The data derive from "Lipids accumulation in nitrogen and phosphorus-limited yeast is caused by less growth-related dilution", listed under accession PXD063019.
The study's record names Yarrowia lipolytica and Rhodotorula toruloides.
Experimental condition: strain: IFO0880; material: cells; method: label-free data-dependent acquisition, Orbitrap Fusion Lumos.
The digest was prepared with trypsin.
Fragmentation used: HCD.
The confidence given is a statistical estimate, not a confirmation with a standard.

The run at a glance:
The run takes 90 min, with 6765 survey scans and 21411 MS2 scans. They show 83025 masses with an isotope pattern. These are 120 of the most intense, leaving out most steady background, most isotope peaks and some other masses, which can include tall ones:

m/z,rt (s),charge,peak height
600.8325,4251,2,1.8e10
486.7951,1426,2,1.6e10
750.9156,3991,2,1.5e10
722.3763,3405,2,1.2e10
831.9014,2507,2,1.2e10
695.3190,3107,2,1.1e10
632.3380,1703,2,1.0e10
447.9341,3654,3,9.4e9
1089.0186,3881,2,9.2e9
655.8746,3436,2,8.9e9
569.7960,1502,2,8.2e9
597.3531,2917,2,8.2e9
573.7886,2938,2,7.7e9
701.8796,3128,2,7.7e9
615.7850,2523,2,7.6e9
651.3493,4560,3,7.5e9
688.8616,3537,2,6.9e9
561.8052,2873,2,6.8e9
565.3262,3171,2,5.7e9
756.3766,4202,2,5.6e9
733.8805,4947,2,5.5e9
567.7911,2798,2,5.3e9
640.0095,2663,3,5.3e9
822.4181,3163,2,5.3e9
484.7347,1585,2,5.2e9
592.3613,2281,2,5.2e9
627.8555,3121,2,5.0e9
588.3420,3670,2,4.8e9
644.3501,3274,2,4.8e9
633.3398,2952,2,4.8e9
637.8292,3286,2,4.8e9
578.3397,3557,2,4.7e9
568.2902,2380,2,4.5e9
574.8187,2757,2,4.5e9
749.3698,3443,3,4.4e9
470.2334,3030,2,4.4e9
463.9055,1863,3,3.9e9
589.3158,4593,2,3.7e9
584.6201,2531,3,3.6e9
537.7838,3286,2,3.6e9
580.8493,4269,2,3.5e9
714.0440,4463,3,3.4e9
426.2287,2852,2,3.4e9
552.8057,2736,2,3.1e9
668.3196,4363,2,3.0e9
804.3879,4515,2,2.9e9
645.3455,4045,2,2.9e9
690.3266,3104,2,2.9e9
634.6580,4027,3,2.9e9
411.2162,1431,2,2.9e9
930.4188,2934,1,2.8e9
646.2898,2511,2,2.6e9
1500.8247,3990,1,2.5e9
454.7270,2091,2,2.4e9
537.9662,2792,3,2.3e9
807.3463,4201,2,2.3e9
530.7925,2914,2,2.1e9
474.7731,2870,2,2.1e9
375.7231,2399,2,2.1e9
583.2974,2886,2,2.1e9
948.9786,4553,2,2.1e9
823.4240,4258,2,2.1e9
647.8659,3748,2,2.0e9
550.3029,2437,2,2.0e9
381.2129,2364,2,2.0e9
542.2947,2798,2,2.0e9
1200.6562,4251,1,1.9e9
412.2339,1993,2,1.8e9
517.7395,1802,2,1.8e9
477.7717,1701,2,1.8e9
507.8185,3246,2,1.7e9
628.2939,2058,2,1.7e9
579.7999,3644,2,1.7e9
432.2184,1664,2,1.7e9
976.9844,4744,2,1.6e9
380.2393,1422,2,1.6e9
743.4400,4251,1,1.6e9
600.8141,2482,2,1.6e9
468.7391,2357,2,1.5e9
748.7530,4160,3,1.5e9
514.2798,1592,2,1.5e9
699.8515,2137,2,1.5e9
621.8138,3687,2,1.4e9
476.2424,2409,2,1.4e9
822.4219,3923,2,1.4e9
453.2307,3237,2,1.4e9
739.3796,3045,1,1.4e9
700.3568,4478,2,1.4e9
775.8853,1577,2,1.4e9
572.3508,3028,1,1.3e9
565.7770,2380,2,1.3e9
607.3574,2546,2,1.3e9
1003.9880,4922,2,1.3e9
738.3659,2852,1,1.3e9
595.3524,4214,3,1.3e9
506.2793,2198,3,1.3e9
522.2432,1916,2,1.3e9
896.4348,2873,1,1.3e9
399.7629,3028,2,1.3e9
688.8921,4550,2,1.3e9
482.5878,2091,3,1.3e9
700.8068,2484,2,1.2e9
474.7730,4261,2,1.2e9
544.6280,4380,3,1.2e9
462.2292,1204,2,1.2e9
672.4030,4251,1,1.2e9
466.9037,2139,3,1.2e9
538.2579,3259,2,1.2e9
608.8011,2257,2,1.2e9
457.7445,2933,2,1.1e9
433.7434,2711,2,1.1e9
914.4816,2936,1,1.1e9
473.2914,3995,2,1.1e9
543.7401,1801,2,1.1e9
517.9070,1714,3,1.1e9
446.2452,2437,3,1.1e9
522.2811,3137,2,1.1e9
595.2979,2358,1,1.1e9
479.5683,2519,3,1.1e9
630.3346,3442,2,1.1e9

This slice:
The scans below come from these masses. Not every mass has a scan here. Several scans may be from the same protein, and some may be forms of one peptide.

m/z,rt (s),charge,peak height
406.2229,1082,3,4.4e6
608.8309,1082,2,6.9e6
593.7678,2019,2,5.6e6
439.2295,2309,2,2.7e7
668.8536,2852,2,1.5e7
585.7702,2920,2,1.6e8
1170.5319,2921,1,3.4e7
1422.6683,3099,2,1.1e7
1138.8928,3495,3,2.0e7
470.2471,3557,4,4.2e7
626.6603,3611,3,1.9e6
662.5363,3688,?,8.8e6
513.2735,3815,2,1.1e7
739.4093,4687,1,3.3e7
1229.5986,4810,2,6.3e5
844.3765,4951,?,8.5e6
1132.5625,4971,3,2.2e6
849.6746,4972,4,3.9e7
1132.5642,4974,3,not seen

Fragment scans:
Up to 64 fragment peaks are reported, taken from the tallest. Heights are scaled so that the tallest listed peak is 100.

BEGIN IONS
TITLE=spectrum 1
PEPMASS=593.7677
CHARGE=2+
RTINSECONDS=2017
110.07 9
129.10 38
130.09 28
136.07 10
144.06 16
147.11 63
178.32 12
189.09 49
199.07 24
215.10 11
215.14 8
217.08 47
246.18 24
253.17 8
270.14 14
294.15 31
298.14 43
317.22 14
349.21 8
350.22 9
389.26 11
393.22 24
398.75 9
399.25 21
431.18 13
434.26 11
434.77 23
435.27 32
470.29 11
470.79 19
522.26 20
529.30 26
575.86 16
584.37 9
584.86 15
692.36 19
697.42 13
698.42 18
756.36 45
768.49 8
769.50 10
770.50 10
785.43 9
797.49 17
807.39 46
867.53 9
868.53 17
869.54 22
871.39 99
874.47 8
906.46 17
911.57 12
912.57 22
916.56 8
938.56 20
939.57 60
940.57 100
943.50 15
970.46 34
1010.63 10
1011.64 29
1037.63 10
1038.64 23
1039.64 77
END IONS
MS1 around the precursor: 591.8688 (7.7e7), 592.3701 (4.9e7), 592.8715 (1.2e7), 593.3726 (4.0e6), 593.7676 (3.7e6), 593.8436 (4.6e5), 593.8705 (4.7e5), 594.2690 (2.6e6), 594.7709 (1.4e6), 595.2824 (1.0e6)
Matched peaks:
  871.39 y7
  147.11 y1
  189.09 a2
  217.08 b2
  807.39 y7-64
  756.36 y6
  298.14 b3-18
  129.10 y1-18
  970.46 y8
  294.15 y2
  130.09 y1-17
  529.30 y5-64
  199.07 b2-18
  393.22 y3
  522.26 y4
  692.36 y6-64
  906.46 y8-64
  431.18 b4
  136.07 Y immonium
Possible sequences:
1. DTVDYAEVM[+15.9949]K (99%)

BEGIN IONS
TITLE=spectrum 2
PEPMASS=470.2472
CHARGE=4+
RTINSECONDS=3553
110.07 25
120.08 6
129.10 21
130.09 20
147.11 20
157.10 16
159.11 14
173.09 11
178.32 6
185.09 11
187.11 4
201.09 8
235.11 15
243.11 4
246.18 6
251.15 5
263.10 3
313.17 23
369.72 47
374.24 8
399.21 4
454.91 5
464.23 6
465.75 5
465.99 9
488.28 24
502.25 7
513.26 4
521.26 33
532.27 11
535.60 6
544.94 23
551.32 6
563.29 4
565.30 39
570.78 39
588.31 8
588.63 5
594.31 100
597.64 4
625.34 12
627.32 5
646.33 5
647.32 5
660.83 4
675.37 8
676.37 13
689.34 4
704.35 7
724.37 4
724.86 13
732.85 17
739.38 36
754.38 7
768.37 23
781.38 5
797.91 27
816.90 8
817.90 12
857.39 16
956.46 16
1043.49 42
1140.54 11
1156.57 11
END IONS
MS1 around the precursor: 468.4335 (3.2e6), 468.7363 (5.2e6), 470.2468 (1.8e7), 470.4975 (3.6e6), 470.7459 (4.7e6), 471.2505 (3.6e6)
Matched peaks:
  594.31 y15(3+)
  369.72 y7(2+)
  565.30 y14(3+)
  570.78 b9(2+)
  521.26 b13(3+)
  797.91 y13(2+)
  110.07 H immonium
  488.28 y5
  544.94 b14(3+)
  313.17 y6(2+)
  129.10 y1-18
  147.11 y1
  130.09 y1-17
  157.10 a2
  159.11 y3(2+)
  625.34 y6
  1140.54 b9
  532.27 y13(3+)
  185.09 b2
  465.99 precursor-17(4+)
  816.90 b14(2+)
  374.24 y4
  502.25 b12(3+)
  464.23 b11(3+)
  120.08 F immonium
  246.18 y2
  251.15 LH internal
  781.38 b13(2+)
  646.33 y11(2+)
  465.75 precursor-18(4+)
  627.32 b10(2+)
  243.11 NGA internal
  187.11 SV internal
  724.37 y12(2+)
  513.26 b8(2+)
Possible sequences:
1. PSVFRPC[+125.0477]IDLHNGAVK (99%)

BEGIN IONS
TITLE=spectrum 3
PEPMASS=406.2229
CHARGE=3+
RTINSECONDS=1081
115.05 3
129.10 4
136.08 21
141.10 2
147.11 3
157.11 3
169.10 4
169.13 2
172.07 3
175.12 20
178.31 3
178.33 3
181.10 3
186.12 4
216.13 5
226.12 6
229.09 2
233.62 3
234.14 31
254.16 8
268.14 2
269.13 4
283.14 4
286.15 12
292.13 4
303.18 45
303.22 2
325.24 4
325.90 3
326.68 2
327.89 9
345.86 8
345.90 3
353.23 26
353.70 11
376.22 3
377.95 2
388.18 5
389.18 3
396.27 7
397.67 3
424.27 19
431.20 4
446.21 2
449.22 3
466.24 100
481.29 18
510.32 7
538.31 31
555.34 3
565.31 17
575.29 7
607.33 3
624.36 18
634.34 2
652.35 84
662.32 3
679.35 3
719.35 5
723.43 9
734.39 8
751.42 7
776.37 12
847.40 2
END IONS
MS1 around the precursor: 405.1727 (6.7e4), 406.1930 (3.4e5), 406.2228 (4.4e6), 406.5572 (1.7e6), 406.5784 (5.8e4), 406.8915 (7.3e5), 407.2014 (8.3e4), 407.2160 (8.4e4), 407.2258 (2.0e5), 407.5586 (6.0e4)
Matched peaks:
  466.24 y3
  652.35 b7
  303.18 y2
  538.31 b6
  353.23 b3
  136.08 Y immonium
  175.12 y1
  424.27 b4
  624.36 a7
  481.29 b5
  565.31 y4
  286.15 y2-17
  776.37 y7-17
  723.43 a8
  254.16 b2
  734.39 b8-17
  751.42 b8
  510.32 a6
  396.27 a4
  719.35 y6-17
  325.24 a3
  292.13 YQ internal
  157.11 y1-18
  662.32 y5-17
  115.05 GG internal
  233.62 y3(2+)
  679.35 y5
  172.07 GN internal
  449.22 y3-17
  376.22 b8(2+)
  634.34 b7-18
  847.40 y8-17
  229.09 GGN internal
  326.68 b7(2+)
Possible sequences:
1. RPVAGGNVYQR (99%)

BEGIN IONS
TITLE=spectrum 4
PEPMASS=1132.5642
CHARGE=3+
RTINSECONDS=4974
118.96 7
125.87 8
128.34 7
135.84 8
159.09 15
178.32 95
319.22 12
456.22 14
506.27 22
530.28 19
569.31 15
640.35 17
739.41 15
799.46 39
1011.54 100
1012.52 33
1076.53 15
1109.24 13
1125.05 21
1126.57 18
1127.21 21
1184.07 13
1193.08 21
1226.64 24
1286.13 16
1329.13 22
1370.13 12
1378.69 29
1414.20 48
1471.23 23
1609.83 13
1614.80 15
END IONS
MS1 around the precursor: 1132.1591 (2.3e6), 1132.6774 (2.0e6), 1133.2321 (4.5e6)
Matched peaks:
  1011.54 b10
  1414.20 y26(2+)
  799.46 y7
  1378.69 y25(2+)
  1226.64 y11
  1329.13 y24(2+)
  506.27 y9(2+)
  1193.08 b22(2+)
  530.28 y4
  1126.57 precursor-18(3+)
  640.35 b6
  159.09 W immonium
  1076.53 b20-18(2+)
  569.31 b5
  739.41 b7
  456.22 b4
  1184.07 b22-18(2+)
Possible sequences:
1. APTWLAVSGQHPIVYTGDEFSQPDGVLHAFR (90%)

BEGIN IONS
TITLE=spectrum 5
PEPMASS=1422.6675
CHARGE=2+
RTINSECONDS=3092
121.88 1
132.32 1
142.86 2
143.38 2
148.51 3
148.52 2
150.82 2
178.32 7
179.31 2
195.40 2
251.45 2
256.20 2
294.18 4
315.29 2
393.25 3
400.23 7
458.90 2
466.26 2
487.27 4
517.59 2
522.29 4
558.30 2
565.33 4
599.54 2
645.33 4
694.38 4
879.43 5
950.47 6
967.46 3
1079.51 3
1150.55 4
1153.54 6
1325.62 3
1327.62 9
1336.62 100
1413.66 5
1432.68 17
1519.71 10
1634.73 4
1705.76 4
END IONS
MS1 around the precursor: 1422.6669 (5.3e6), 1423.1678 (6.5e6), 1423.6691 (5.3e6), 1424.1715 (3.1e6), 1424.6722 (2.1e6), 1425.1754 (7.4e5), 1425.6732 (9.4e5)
Matched peaks:
  1336.62 y26(2+)
  1432.68 y14
  1519.71 y15
  1327.62 y26-18(2+)
  400.23 y3
  950.47 y9
  879.43 y8
  1413.66 precursor-18(2+)
  1705.76 y17
  645.33 y6
  1634.73 y16
  294.18 PPV internal
  522.29 PPVVE internal
  487.27 y4
  694.38 b7
  565.33 b6
  1150.55 y11
  1079.51 y10
  393.25 PPVV internal
  1325.62 b13
  466.26 b5
  558.30 y5
Possible sequences:
1. TAPPVVETESQADSPGQAEASFSASPQR (99%)

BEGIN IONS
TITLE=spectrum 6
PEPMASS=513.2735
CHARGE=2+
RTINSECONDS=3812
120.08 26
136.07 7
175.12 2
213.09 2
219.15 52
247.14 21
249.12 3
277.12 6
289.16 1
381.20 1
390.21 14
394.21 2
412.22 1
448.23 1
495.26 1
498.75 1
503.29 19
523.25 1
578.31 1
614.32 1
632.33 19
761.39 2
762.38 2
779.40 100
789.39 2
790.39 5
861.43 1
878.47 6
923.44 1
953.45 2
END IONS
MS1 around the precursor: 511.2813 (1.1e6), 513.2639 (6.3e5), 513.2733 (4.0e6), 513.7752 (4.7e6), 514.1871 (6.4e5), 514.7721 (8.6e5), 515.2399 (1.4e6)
Matched peaks:
  779.40 y6
  219.15 a2
  120.08 F immonium
  247.14 b2
  503.29 y4
  632.33 y5
  390.21 y3
  277.12 FE internal
  878.47 y7
  249.12 FE-28 internal
  175.12 y1
  394.21 b3
  761.39 y6-18
  762.38 y6-17
  381.20 y6-18(2+)
  523.25 b4
  289.16 y2
  614.32 y5-18
Possible sequences:
1. FVFELTNR (99%)

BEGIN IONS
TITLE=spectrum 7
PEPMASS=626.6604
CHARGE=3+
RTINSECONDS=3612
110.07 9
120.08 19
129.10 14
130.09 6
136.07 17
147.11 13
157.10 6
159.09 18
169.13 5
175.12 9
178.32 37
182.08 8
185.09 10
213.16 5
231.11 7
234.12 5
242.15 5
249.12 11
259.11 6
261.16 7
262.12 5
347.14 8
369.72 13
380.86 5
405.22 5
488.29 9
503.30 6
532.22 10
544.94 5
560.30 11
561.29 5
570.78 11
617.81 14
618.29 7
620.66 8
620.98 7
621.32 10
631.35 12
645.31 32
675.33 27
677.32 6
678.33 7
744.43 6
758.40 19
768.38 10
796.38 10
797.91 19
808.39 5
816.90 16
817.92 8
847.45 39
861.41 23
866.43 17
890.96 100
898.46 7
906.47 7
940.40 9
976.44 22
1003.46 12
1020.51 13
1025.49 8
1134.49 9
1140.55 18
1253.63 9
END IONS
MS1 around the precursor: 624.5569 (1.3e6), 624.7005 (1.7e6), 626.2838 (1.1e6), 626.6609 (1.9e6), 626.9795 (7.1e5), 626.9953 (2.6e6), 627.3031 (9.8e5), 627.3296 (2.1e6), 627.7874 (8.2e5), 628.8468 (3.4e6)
The same neutral mass as scan 2, in a different charge state. The peaks in common include that scan's b2, b9, b9(2+), b14(2+), y1, y5, y7(2+) and y13(2+).
Matched peaks:
  890.96 y15(2+)
  847.45 y14(2+)
  797.91 y13(2+)
  120.08 F immonium
  1140.55 b9
  866.43 b15(2+)
  816.90 b14(2+)
  129.10 y1-18
  369.72 y7(2+)
  147.11 y1
  570.78 b9(2+)
  185.09 b2
  621.32 precursor-17(3+) isotope
  488.29 y5
  1253.63 b10
  110.07 H immonium
  620.66 precursor-18(3+)
  620.98 precursor-17(3+)
  157.10 a2
  130.09 y1-17
  808.39 b14-17(2+)
Possible sequences:
1. PSVFRPC[+125.0477]IDLHNGAVK (99%)

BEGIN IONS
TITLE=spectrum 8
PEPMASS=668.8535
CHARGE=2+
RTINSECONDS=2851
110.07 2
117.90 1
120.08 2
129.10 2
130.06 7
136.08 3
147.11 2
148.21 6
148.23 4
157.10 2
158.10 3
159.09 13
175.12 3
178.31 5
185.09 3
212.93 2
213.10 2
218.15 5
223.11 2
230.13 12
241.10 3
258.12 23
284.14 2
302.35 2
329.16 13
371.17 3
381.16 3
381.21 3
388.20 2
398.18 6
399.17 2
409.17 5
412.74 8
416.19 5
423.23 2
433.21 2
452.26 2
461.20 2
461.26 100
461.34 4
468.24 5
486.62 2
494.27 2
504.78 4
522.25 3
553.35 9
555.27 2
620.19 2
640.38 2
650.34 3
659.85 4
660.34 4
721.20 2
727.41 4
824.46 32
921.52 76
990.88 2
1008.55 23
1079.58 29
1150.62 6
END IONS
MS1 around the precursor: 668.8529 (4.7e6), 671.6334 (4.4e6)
Matched peaks:
  461.26 y9(2+)
  921.52 y9
  824.46 y8
  1079.58 y11
  1008.55 y10
  258.12 b2
  159.09 W immonium
  329.16 b3
  230.13 a2
  553.35 y5
  412.74 y8(2+)
  398.18 b4-18
  1150.62 y12
  416.19 b4
  660.34 precursor-17(2+)
  727.41 y7
  659.85 precursor-18(2+)
  504.78 y10(2+)
  175.12 y1
  185.09 SP internal
  640.38 y6
  388.20 a4
  157.10 SP-28 internal
  452.26 y9-18(2+)
Possible sequences:
1. WAASPPSSPPLAR (50%)
2. WAASPPSSPPIAR (50%)
Mass alone cannot separate the I and L versions.

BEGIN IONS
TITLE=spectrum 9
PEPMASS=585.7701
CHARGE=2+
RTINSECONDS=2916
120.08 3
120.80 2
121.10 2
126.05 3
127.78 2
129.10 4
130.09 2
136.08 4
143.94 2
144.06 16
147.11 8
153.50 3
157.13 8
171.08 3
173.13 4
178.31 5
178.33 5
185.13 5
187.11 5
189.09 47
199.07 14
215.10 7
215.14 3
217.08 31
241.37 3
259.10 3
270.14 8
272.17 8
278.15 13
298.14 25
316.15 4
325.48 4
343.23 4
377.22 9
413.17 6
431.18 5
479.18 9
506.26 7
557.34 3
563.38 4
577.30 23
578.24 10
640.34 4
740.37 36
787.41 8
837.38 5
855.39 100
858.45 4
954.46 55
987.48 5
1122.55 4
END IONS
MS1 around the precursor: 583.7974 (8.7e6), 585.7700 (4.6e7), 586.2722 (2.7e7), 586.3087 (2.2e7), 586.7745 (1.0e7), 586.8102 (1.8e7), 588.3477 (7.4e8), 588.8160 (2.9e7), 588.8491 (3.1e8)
Against scan 1, the neutral mass is about 16.00 Da lighter. Recurring here: that scan's b2 and y1. Moved by the same mass: scan 1's y2 to 278.15, y3 to 377.22, y4 to 506.26, y6 to 740.37, y7 to 855.39.
Matched peaks:
  855.39 y7
  954.46 y8
  189.09 a2
  740.37 y6
  217.08 b2
  298.14 b3-18
  577.30 y5
  199.07 b2-18
  278.15 y2
  377.22 y3
  479.18 DYAE internal
  147.11 y1
  506.26 y4
  215.10 VD internal
  413.17 b4-18
  837.38 y7-18
  187.11 VD-28 internal
  316.15 b3
  136.08 Y immonium
  129.10 y1-18
  130.09 y1-17
Possible sequences:
1. DTVDYAEVMK (99%)
Probable second peptide in the scan: ALEAFHLDGAK, charge 2, m/z 586.31; its peaks: b2 185.13, y6 640.34, y7 787.41, y8 858.45, y9 987.48

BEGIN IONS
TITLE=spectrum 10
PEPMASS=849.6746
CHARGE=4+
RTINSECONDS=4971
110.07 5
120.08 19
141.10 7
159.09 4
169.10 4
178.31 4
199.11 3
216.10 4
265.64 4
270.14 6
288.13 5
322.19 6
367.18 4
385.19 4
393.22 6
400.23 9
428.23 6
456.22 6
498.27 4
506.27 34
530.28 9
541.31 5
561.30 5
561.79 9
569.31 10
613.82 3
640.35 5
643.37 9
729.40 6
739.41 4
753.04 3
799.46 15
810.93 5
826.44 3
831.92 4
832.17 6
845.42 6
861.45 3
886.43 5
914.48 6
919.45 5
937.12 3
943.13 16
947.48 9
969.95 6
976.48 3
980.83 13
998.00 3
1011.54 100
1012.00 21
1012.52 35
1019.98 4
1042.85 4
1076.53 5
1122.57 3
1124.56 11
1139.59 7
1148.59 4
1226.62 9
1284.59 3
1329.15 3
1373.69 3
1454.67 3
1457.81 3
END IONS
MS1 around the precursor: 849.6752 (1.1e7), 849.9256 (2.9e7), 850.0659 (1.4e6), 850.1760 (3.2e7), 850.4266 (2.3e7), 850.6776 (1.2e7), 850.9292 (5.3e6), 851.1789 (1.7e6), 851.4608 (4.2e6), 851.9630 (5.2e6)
Same neutral mass as scan 4, at another charge and at about the same time. The peaks in common include that scan's b6, b7, b10, y4, y7, y9(2+), y11 and y24(2+).
Matched peaks:
  1011.54 b10
  506.27 y9(2+)
  1012.00 b19(2+)
  120.08 F immonium
  943.13 y26(3+)
  799.46 y7
  980.83 y27(3+)
  1124.56 y20(2+)
  569.31 b5
  643.37 y5
  947.48 b18(2+)
  400.23 y7(2+)
  530.28 y4
  561.79 y10-17(2+)
  1226.62 y11
  141.10 a2
  1139.59 y10
  914.48 y8
  393.22 y3
  845.42 precursor-17(4+)
  270.14 b3
  428.23 a4
  456.22 b4
  729.40 b14(2+)
  832.17 y30(4+) isotope
  969.95 y17(2+)
  322.19 y2
  886.43 y24(3+)
  919.45 y25(3+)
  541.31 a5
  288.13 TW internal
  640.35 b6
  561.30 y10-18(2+)
  1076.53 y29(3+)
  810.93 b15(2+)
  110.07 H immonium
  385.19 PTW internal
  1148.59 b11
  498.27 PTWL internal
  169.10 b2
  739.41 b7
  831.92 y30(4+)
  216.10 SQ internal
  159.09 W immonium
  367.18 PTW-18 internal
  1042.85 y28(3+)
  265.64 y4(2+)
  861.45 b16(2+)
  1329.15 y24(2+)
  613.82 y11(2+)
  826.44 b8
  199.11 PT internal
  1122.57 y10-17
  1373.69 y12
Possible sequences:
1. APTWLAVSGQHPIVYTGDEFSQPDGVLHAFR (99%)

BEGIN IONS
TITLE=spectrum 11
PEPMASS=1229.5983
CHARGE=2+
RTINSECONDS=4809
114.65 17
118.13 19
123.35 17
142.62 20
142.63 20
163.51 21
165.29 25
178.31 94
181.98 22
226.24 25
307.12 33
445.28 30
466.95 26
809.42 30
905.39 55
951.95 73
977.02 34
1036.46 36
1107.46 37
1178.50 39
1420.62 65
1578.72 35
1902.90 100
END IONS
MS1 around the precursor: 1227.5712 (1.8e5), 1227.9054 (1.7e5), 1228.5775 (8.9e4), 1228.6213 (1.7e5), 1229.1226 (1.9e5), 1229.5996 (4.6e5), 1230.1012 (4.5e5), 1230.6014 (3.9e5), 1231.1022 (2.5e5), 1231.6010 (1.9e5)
Matched peaks:
  1902.90 y18
  951.95 y18(2+)
  1420.62 y13
  905.39 y8
  1178.50 y11
  1107.46 y10
  1036.46 y9
  1578.72 y15
Possible sequences:
1. VTINQPNLSALEAAMAENEETGR (90%)

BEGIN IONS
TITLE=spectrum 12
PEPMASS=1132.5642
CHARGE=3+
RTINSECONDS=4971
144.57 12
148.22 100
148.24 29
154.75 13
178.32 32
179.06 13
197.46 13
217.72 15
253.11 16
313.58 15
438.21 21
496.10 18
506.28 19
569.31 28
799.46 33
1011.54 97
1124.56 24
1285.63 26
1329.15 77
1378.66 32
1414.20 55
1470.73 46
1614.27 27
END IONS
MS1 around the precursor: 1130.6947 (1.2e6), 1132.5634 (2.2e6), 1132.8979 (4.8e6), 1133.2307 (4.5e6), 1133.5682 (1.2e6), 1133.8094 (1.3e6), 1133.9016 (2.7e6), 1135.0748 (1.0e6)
Same precursor as scan 4 and at about the same time. The peaks in common include scan 4's b5, b10, y7, y9(2+), y24(2+), y25(2+) and y26(2+).
Matched peaks:
  1011.54 b10
  1329.15 y24(2+)
  1414.20 y26(2+)
  1470.73 y27(2+)
  799.46 y7
  1378.66 y25(2+)
  569.31 b5
  1285.63 y23(2+)
  1124.56 y20(2+)
  438.21 b4-18
  506.28 y9(2+)
Possible sequences:
1. APTWLAVSGQHPIVYTGDEFSQPDGVLHAFR (90%)

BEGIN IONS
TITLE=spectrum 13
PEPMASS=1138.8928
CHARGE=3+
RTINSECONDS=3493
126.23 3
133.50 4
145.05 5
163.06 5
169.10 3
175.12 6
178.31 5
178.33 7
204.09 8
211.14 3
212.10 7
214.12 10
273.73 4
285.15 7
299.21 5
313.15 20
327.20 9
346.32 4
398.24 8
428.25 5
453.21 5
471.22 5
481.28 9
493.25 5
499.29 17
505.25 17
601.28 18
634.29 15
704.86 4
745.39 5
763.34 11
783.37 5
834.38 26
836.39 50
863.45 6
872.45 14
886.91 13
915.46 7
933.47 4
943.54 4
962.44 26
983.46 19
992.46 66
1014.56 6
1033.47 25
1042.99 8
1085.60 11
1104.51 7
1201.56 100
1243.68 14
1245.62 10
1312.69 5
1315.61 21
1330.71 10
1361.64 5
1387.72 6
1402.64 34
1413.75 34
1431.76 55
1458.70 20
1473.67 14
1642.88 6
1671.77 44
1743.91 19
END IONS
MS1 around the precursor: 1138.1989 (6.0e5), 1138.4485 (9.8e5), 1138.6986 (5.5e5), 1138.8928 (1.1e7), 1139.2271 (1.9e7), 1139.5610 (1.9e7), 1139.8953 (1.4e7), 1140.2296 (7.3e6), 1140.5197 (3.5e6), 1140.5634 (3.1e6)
Matched peaks:
  1201.56 y11
  992.46 y19(2+)
  1431.76 b16
  836.39 y16(2+)
  1671.77 y16
  1402.64 y13
  1413.75 b16-18
  962.44 y8
  834.38 y7
  1033.47 y9
  1315.61 y12
  1458.70 y29(2+)
  313.15 TPN internal
  983.46 y19-18(2+)
  1743.91 b19
  601.28 y11(2+)
  505.25 y4
  499.29 b6
  634.29 y5
  1473.67 y14
  872.45 b19(2+)
  1243.68 b14
  886.91 y17(2+)
  763.34 y6
  214.12 b3
  1330.71 b15
  327.20 b4
  481.28 b6-18
  1042.99 y20(2+)
  398.24 b5
  212.10 PN internal
  1104.51 y10
  863.45 b19-18(2+)
  1014.56 b11
  175.12 y1
  471.22 PTASN internal
  1312.69 b15-18
  1361.64 y27(2+)
  299.21 a4
  943.54 b10
  169.10 PA internal
Possible sequences:
1. AAALATPPHLAASASTPNTPTASNPAAQAEEGSWR (99%)

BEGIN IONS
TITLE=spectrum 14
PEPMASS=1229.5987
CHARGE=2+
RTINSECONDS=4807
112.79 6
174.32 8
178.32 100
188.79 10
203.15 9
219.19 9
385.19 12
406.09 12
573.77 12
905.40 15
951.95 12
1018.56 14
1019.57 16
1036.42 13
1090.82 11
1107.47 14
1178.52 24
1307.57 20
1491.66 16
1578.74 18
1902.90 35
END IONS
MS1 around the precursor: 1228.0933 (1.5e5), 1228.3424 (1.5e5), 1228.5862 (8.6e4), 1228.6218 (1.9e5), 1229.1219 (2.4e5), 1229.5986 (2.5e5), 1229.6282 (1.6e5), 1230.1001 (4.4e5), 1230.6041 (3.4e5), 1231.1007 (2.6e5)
The same precursor as scan 11 and at about the same time. The peaks in common include scan 11's y8, y10, y11, y18 and y18(2+).
Matched peaks:
  1902.90 y18
  1178.52 y11
  1307.57 y12
  1491.66 y14
  905.40 y8
  1107.47 y10
  1036.42 y9
  951.95 y18(2+)
Possible sequences:
1. VTINQPNLSALEAAMAENEETGR (90%)

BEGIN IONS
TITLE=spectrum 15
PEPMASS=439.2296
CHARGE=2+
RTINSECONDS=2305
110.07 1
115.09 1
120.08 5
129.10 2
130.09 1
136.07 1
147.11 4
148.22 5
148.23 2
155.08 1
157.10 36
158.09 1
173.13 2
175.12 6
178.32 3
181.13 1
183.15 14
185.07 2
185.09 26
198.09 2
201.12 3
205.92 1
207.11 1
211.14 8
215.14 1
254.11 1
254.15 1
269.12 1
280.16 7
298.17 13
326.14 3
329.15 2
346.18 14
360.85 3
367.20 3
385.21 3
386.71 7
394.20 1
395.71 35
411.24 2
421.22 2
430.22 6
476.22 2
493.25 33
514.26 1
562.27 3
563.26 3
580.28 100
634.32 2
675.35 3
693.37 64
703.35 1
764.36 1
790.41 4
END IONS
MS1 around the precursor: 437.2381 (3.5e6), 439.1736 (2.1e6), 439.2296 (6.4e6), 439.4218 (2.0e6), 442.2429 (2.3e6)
Matched peaks:
  580.28 y5
  693.37 y6
  157.10 a2
  395.71 y7(2+)
  493.25 y4
  185.09 b2
  346.18 y3
  183.15 PL-28 internal
  298.17 b3
  211.14 PL internal
  386.71 y7-18(2+)
  280.16 b3-18
  430.22 precursor-18(2+)
  175.12 y1
  120.08 F immonium
  790.41 y7
  385.21 b4
  367.20 b4-18
  563.26 y5-17
  675.35 y6-18
  562.27 y5-18
  201.12 LS internal
  329.15 y3-17
  173.13 LS-28 internal
  476.22 y4-17
  703.35 b7
  158.09 y1-17
Possible sequences:
1. SPLSFGNR (99%)

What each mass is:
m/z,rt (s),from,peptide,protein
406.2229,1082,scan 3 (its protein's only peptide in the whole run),RPVAGGNVYQR,RHTO0S04e07778g1_1 (A0A061AWA5) (rests on one peptide)
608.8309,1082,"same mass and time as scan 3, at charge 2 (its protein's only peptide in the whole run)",RPVAGGNVYQR,RHTO0S04e07778g1_1 (A0A061AWA5) (rests on one peptide)
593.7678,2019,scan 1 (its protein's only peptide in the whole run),DTVDYAEVM[+15.9949]K,GPN-loop GTPase (A0A0K3CPX6) (rests on one peptide)
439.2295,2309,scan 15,SPLSFGNR,Uncharacterized protein (A0A0K3CDS5)
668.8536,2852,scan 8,WAASPPSSPPLAR (I or L uncertain),Uncharacterized protein (A0A0K3CDS5)
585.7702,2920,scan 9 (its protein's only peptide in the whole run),DTVDYAEVMK,GPN-loop GTPase (A0A0K3CPX6) (rests on one peptide)
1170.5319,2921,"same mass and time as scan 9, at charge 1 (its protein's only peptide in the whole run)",DTVDYAEVMK,GPN-loop GTPase (A0A0K3CPX6) (rests on one peptide)
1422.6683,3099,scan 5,TAPPVVETESQADSPGQAEASFSASPQR,Uncharacterized protein (A0A0K3CDS5)
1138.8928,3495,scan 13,AAALATPPHLAASASTPNTPTASNPAAQAEEGSWR,Uncharacterized protein (A0A0K3CDS5)
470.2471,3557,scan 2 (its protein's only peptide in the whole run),PSVFRPC[+125.0477]IDLHNGAVK,1-(5-phosphoribosyl)-5-[(5-phosphoribosylamino)methylideneamino] imidazole-4-carboxamide isomerase (A0A0K3CRL4) (rests on one peptide)
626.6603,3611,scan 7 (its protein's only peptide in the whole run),PSVFRPC[+125.0477]IDLHNGAVK,1-(5-phosphoribosyl)-5-[(5-phosphoribosylamino)methylideneamino] imidazole-4-carboxamide isomerase (A0A0K3CRL4) (rests on one peptide)
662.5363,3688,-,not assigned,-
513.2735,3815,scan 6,FVFELTNR,Double-strand break repair protein (A0A0K3CNF6)
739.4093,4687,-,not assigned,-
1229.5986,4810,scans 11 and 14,VTINQPNLSALEAAMAENEETGR,Double-strand break repair protein (A0A0K3CNF6)
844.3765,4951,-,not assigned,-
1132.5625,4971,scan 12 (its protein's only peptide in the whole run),APTWLAVSGQHPIVYTGDEFSQPDGVLHAFR,"Lactonase, 7-bladed beta-propeller-domain containing protein (A0A0K3CI89) (rests on one peptide)"
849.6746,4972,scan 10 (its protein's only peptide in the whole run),APTWLAVSGQHPIVYTGDEFSQPDGVLHAFR,"Lactonase, 7-bladed beta-propeller-domain containing protein (A0A0K3CI89) (rests on one peptide)"
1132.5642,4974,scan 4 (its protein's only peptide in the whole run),APTWLAVSGQHPIVYTGDEFSQPDGVLHAFR,"Lactonase, 7-bladed beta-propeller-domain containing protein (A0A0K3CI89) (rests on one peptide)"

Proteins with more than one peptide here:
- Scans 5, 8, 13 and 15: 4 peptides of Uncharacterized protein (FGENESH: predicted gene_2.336, A0A0K3CDS5). These scans cover residues 105-125, 301-328 and 452-486 of its 570 residues.
- Scans 6, 11 and 14: 2 peptides of Double-strand break repair protein (FGENESH: predicted gene_8.427, A0A0K3CNF6). These scans cover residues 219-226 and 454-476 of its 743 residues.